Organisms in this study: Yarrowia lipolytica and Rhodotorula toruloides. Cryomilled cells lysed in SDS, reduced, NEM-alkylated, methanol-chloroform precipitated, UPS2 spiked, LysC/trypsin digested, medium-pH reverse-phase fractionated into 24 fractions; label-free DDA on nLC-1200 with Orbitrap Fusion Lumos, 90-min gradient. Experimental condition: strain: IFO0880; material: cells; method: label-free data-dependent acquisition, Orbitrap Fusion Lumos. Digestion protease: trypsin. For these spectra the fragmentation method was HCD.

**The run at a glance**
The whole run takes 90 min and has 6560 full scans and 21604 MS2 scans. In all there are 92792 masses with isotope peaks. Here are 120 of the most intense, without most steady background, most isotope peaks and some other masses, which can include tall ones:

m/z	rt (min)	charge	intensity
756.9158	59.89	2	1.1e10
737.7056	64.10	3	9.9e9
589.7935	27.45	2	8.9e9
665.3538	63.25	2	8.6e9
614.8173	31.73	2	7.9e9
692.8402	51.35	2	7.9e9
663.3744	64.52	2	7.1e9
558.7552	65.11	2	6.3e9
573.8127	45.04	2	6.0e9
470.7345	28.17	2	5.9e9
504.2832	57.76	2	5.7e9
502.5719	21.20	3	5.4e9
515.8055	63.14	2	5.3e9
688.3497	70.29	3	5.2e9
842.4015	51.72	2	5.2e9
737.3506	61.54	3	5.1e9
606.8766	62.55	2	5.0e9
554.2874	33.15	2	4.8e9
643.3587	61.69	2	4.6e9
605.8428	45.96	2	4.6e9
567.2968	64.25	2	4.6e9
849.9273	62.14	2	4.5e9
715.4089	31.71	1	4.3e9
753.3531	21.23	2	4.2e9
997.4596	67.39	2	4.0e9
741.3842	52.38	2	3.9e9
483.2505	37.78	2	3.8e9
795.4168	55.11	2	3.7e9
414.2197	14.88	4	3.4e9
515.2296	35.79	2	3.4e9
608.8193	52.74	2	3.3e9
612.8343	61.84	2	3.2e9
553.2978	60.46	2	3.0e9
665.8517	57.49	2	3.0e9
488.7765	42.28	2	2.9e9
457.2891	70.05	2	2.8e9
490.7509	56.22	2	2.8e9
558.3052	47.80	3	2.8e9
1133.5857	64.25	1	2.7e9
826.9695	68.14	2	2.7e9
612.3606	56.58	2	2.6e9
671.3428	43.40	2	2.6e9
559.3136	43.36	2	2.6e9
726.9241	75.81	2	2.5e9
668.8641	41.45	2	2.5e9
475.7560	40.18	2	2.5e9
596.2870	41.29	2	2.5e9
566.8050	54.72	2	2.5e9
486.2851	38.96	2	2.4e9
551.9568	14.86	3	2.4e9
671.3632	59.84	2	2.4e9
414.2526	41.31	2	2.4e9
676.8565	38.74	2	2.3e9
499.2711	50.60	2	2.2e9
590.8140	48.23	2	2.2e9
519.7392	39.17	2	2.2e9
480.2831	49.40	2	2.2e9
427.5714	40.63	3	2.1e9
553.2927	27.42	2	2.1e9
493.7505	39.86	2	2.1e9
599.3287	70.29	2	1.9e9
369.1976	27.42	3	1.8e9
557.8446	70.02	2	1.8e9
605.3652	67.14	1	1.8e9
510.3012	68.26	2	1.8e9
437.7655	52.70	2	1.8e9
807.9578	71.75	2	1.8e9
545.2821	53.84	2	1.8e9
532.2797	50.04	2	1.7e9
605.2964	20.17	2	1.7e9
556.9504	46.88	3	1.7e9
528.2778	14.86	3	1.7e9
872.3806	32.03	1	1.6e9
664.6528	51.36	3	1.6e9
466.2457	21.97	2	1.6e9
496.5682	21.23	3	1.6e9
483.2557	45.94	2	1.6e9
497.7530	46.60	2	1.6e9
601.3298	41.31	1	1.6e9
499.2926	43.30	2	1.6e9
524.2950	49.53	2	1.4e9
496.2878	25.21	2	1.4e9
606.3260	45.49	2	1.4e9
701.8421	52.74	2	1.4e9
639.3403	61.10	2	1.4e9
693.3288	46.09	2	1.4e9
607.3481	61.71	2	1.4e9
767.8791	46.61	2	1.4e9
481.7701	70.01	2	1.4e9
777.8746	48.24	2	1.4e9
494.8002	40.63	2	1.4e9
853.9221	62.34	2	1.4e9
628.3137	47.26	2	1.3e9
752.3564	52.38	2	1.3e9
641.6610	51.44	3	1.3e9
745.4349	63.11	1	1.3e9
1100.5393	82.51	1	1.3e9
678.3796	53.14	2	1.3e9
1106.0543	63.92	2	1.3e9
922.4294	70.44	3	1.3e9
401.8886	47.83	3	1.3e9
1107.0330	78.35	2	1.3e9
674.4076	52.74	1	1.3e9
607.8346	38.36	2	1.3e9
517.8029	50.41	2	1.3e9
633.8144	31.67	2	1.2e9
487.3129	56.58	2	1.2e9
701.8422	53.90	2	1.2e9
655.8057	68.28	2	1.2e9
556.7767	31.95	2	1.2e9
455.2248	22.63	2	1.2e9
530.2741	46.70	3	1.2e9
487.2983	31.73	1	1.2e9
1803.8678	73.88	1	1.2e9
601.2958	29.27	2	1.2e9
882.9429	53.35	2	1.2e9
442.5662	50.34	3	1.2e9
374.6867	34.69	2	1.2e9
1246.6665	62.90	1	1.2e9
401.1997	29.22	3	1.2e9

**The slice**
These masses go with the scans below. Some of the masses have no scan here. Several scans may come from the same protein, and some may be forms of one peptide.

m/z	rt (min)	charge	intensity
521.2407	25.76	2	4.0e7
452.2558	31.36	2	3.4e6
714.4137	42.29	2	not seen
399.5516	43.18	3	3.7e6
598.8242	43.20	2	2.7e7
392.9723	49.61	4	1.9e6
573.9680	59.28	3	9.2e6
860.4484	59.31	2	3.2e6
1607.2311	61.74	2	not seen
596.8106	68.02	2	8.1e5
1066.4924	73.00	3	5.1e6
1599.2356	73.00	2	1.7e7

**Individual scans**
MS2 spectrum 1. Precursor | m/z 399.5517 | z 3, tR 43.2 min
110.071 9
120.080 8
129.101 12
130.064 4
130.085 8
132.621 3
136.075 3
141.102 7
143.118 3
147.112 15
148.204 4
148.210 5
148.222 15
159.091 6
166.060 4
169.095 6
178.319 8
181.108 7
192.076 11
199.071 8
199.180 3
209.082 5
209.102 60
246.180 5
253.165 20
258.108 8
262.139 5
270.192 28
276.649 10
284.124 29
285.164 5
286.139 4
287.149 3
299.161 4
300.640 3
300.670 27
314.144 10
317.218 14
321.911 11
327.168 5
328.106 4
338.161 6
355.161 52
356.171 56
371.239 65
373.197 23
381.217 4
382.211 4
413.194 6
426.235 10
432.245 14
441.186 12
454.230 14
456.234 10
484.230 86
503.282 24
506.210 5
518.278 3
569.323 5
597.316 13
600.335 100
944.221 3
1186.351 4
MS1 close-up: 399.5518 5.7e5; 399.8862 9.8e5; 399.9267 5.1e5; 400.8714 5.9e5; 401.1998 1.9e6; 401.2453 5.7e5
Marked peaks: {"147.112": "y(1)+", "246.180": "y(2)+", "317.218": "y(3)+", "432.245": "y(4)+", "503.282": "y(5)+", "600.335": "y(6)+", "300.670": "y(6)++", "209.102": "b(2)+", "356.171": "b(3)+", "484.230": "b(4)+", "597.316": "b(5)+", "299.161": "b(5)++", "129.101": "y(1)-H2O+", "130.085": "y(1)-NH3+", "338.161": "b(3)-H2O+", "181.108": "a(2)+", "456.234": "a(4)+", "141.102": "int. PA-CO", "169.095": "int. PA", "258.108": "int. ADA", "284.124": "int. PAD", "286.139": "int. DAV", "355.161": "int. PADA", "413.194": "int. HFQ", "454.230": "int. PADAV", "110.071": "imm H", "120.080": "imm F"}
Putative peptide: AHFQIPADAVK (99%)

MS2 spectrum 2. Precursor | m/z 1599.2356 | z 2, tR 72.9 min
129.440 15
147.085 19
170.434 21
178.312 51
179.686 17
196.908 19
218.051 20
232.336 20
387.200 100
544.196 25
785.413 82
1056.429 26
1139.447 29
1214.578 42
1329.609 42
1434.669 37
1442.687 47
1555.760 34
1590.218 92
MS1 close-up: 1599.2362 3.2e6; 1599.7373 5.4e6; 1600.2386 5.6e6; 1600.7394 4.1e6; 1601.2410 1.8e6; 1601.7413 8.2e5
Marked peaks: {"387.200": "y(3)+", "785.413": "y(7)+", "1214.578": "y(11)+", "1329.609": "y(12)+", "1442.687": "y(13)+", "1555.760": "y(14)+", "1434.669": "y(28)++", "1056.429": "b(11)+", "1139.447": "b(12)-H2O+", "1590.218": "p-H2O++"}
Putative peptide: QSNGPDESGPSTPMGSLILDNNSNPTSLPDR (90%)

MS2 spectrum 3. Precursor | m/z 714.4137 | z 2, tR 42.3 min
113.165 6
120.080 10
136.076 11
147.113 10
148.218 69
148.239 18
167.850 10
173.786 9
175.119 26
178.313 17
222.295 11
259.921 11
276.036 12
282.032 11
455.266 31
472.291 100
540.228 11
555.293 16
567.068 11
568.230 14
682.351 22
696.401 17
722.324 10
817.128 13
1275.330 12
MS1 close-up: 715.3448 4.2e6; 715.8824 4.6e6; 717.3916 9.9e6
Marked peaks: -
Putative peptide: unknown

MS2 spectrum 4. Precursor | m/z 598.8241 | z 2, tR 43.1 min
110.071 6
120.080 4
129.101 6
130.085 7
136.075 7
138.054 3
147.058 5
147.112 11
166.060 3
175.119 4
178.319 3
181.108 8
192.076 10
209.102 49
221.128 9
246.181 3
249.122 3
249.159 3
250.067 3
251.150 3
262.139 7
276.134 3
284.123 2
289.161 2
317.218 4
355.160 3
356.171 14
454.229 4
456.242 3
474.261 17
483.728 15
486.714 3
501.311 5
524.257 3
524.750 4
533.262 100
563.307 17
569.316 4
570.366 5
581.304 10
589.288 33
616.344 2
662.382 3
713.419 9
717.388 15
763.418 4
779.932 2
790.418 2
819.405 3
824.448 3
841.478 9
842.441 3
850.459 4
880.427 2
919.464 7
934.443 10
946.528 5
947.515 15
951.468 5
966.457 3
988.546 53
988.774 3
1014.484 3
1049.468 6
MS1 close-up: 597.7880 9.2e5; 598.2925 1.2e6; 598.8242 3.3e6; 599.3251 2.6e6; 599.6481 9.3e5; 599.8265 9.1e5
The same neutral mass as scan 1, at another charge and at about the same time. Shared peaks include scan 1's b(2)+, b(3)+, y(1)+, y(2)+ and y(3)+.
Marked peaks: {"147.112": "y(1)+", "246.181": "y(2)+", "317.218": "y(3)+", "713.419": "y(7)+", "841.478": "y(8)+", "988.546": "y(9)+", "563.307": "y(10)++", "209.102": "b(2)+", "356.171": "b(3)+", "880.427": "b(8)+", "951.468": "b(9)+", "129.101": "y(1)-H2O+", "130.085": "y(1)-NH3+", "824.448": "y(8)-NH3+", "934.443": "b(9)-NH3+", "181.108": "a(2)+", "284.123": "int. PAD", "355.160": "int. PADA", "454.229": "int. PADAV", "110.071": "imm H", "120.080": "imm F"}
Putative peptide: AHFQIPADAVK (99%)

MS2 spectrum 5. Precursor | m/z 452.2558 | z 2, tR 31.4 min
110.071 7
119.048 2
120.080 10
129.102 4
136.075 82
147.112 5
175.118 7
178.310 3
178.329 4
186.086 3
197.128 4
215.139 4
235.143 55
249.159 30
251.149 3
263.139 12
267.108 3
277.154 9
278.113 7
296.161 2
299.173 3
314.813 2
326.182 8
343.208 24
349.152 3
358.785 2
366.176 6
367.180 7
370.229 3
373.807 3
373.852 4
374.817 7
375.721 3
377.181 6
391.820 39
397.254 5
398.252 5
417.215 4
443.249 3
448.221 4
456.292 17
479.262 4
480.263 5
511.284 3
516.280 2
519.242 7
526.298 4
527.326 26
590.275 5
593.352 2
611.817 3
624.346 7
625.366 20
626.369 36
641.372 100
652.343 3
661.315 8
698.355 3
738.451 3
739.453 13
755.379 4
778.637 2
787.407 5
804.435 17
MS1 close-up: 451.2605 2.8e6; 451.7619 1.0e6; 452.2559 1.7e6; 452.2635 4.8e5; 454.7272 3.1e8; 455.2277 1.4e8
Marked peaks: {"175.118": "y(1)+", "343.208": "y(3)+", "456.292": "y(4)+", "527.326": "y(5)+", "641.372": "y(6)+", "804.435": "y(7)+", "263.139": "b(2)+", "377.181": "b(3)+", "448.221": "b(4)+", "326.182": "y(3)-NH3+", "624.346": "y(6)-NH3+", "787.407": "y(7)-NH3+", "235.143": "a(2)+", "443.249": "p-H2O++", "186.086": "int. NA", "278.113": "int. YN", "299.173": "int. NAL", "349.152": "int. YNA", "136.075": "imm Y"}
Putative peptide: VYNALPAR (99%)

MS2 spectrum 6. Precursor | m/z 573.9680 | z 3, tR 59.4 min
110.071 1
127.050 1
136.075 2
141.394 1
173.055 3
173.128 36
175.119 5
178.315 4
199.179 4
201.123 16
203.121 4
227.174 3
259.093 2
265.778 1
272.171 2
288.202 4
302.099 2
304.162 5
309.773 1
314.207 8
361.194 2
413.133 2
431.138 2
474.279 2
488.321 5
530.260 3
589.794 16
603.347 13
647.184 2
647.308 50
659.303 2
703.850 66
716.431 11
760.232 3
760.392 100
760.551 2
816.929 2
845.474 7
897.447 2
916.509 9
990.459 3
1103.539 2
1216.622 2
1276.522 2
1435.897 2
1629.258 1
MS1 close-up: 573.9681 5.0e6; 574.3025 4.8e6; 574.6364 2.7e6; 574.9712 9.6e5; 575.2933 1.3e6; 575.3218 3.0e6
Marked peaks: {"175.119": "y(1)+", "304.162": "y(2)+", "530.260": "y(4)+", "659.303": "y(5)+", "589.794": "y(9)++", "647.308": "y(10)++", "703.850": "y(11)++", "760.392": "y(12)++", "816.929": "y(13)++", "201.123": "b(2)+", "314.207": "b(3)+", "897.447": "y(7)-NH3+", "173.128": "a(2)+", "199.179": "int. LL-CO", "227.174": "int. LL", "259.093": "int. EE", "136.075": "imm Y"}
Putative peptide: SLLIDTYVREPEER (99%)

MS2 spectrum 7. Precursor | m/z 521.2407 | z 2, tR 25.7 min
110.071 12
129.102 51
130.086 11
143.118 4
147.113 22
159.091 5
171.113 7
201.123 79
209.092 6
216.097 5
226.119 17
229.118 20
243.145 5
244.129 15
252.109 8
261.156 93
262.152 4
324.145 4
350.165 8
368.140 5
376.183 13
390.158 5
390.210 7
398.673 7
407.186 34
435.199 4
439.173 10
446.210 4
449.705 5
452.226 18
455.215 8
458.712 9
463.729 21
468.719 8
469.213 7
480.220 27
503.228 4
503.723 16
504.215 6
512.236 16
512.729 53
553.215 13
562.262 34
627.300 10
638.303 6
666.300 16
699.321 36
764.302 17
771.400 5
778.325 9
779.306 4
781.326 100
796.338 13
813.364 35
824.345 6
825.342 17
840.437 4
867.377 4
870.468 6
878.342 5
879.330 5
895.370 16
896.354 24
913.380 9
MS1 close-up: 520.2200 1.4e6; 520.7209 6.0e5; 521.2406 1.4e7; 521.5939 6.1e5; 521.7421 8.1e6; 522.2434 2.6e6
Marked peaks: {"147.113": "y(1)+", "261.156": "y(2)+", "376.183": "y(3)+", "562.262": "y(4)+", "699.321": "y(5)+", "350.165": "y(5)++", "813.364": "y(6)+", "407.186": "y(6)++", "463.729": "y(7)++", "229.118": "b(2)+", "480.220": "b(4)+", "666.300": "b(5)+", "781.326": "b(6)+", "895.370": "b(7)+", "129.102": "y(1)-H2O+", "130.086": "y(1)-NH3+", "243.145": "y(2)-H2O+", "244.129": "y(2)-NH3+", "796.338": "y(6)-NH3+", "398.673": "y(6)-NH3++", "455.215": "y(7)-NH3++", "764.302": "b(6)-NH3+", "878.342": "b(7)-NH3+", "201.123": "a(2)+", "452.226": "a(4)+", "638.303": "a(5)+", "867.377": "a(7)+", "512.236": "p-H2O++", "512.729": "p-NH3++", "252.109": "int. NH", "324.145": "int. HW", "439.173": "int. HWD", "553.215": "int. NHWD", "110.071": "imm H", "159.091": "imm W"}
Putative peptide: DLNHWDNK (99%)

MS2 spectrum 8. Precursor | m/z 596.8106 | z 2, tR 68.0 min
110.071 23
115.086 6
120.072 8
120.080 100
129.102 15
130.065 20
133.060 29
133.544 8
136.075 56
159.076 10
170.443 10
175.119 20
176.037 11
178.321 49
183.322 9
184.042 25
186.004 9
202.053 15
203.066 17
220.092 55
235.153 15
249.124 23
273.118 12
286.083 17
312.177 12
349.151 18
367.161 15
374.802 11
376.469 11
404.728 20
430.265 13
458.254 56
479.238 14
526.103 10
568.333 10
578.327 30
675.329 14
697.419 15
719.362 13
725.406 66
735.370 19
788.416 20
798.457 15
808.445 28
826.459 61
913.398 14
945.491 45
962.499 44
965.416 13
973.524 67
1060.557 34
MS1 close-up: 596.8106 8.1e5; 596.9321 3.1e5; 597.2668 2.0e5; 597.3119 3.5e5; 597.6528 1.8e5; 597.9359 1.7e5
Marked peaks: {"133.060": "y(1)+", "220.092": "y(2)+", "367.161": "y(3)+", "735.370": "y(7)+", "458.254": "b(4)+", "725.406": "b(7)+", "826.459": "b(8)+", "973.524": "b(9)+", "1060.557": "b(10)+", "203.066": "y(2)-NH3+", "349.151": "y(3)-H2O+", "808.445": "b(8)-H2O+", "404.728": "b(8)-H2O++", "697.419": "a(7)+", "798.457": "a(8)+", "249.124": "int. TF", "120.080": "imm F"}
Putative peptide: RGLMPGLTFSN (99%)

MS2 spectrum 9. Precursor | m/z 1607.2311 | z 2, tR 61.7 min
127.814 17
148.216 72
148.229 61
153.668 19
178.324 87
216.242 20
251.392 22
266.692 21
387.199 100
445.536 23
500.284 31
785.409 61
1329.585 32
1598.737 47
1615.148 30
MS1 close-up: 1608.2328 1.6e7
Compared with scan 2, the neutral mass is about 15.99 Da heavier. Shared peaks include that scan's y(3)+, y(7)+ and y(12)+.
Marked peaks: {"387.199": "y(3)+", "500.284": "y(4)+", "785.409": "y(7)+", "1329.585": "y(12)+", "1598.737": "p-NH3++"}
Putative peptide: QSNGPDESGPSTPM[+15.9949]GSLILDNNSNPTSLPDR (60%)

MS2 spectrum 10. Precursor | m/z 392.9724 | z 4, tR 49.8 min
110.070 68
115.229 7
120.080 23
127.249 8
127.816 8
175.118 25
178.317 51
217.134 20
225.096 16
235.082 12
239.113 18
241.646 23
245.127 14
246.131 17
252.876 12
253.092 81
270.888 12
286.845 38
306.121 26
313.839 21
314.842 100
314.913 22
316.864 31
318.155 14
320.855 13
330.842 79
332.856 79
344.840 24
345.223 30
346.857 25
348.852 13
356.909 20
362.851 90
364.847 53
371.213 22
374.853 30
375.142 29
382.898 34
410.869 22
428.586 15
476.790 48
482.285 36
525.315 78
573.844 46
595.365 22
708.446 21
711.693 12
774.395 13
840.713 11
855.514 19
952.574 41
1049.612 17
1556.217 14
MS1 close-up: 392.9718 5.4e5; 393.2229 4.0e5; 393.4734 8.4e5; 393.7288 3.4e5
Marked peaks: {"175.118": "y(1)+", "345.223": "y(3)+", "482.285": "y(4)+", "241.646": "y(4)++", "595.365": "y(5)+", "708.446": "y(6)+", "855.514": "y(7)+", "952.574": "y(8)+", "476.790": "y(8)++", "1049.612": "y(9)+", "525.315": "y(9)++", "573.844": "y(10)++", "382.898": "y(10)+++", "428.586": "y(11)+++", "371.213": "y(13)++++", "110.070": "imm H", "120.080": "imm F"}
Putative peptide: SPTHPPPFLLHAVR (99%)

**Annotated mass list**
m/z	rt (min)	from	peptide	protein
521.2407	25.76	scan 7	DLNHWDNK	BY PROTMAP: gi|472584730|gb|EMS22316.1| ribonucleoside-diphosphate reductase subunit M2 [Rhodosporidium toruloides NP11] gi|647399163|emb|CDR43674.1| RHTO0S08e04280g1_1 [Rhodosporidium toruloides] (A0A0K3CET0)
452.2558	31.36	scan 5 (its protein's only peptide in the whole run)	VYNALPAR	Iron-containing alcohol dehydrogenase (A0A2T0AFU9) (rests on one peptide)
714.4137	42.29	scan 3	unknown	-
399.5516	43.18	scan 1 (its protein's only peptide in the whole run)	AHFQIPADAVK	Spliceosome associated protein (A0A0K3CDF8) (rests on one peptide)
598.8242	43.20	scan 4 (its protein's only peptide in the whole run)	AHFQIPADAVK	Spliceosome associated protein (A0A0K3CDF8) (rests on one peptide)
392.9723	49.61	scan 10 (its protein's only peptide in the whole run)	SPTHPPPFLLHAVR	Mitochondrial K+-H+ exchange-related-domain containing protein (A0A0K3CUL2) (rests on one peptide)
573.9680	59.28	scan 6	SLLIDTYVREPEER	BY PROTMAP: gi|472584730|gb|EMS22316.1| ribonucleoside-diphosphate reductase subunit M2 [Rhodosporidium toruloides NP11] gi|647399163|emb|CDR43674.1| RHTO0S08e04280g1_1 [Rhodosporidium toruloides] (A0A0K3CET0)
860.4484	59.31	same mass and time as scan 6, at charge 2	SLLIDTYVREPEER	BY PROTMAP: gi|472584730|gb|EMS22316.1| ribonucleoside-diphosphate reductase subunit M2 [Rhodosporidium toruloides NP11] gi|647399163|emb|CDR43674.1| RHTO0S08e04280g1_1 [Rhodosporidium toruloides] (A0A0K3CET0)
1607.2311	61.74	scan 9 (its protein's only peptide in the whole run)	QSNGPDESGPSTPM[+15.9949]GSLILDNNSNPTSLPDR (uncertain)	Pyrroline-5-carboxylate reductase (A0A2T0AEI1), if the peptide is right (rests on one peptide)
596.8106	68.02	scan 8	RGLMPGLTFSN	BY PROTMAP: gi|472584730|gb|EMS22316.1| ribonucleoside-diphosphate reductase subunit M2 [Rhodosporidium toruloides NP11] gi|647399163|emb|CDR43674.1| RHTO0S08e04280g1_1 [Rhodosporidium toruloides] (A0A0K3CET0)
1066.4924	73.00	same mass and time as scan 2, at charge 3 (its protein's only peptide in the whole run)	QSNGPDESGPSTPMGSLILDNNSNPTSLPDR	Pyrroline-5-carboxylate reductase (A0A2T0AEI1) (rests on one peptide)
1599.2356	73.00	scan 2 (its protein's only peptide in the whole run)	QSNGPDESGPSTPMGSLILDNNSNPTSLPDR	Pyrroline-5-carboxylate reductase (A0A2T0AEI1) (rests on one peptide)

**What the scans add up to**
- Scans 6, 7 and 8: 3 peptides of BY PROTMAP: gi|472584730|gb|EMS22316.1| ribonucleoside-diphosphate reductase subunit M2 [Rhodosporidium toruloides NP11] gi|647399163|emb|CDR43674.1| RHTO0S08e04280g1_1 [Rhodosporidium toruloides] (FGENESH: predicted gene_5.431, A0A0K3CET0). These scans cover residues 119-126, 185-198 and 257-267 of its 407 residues.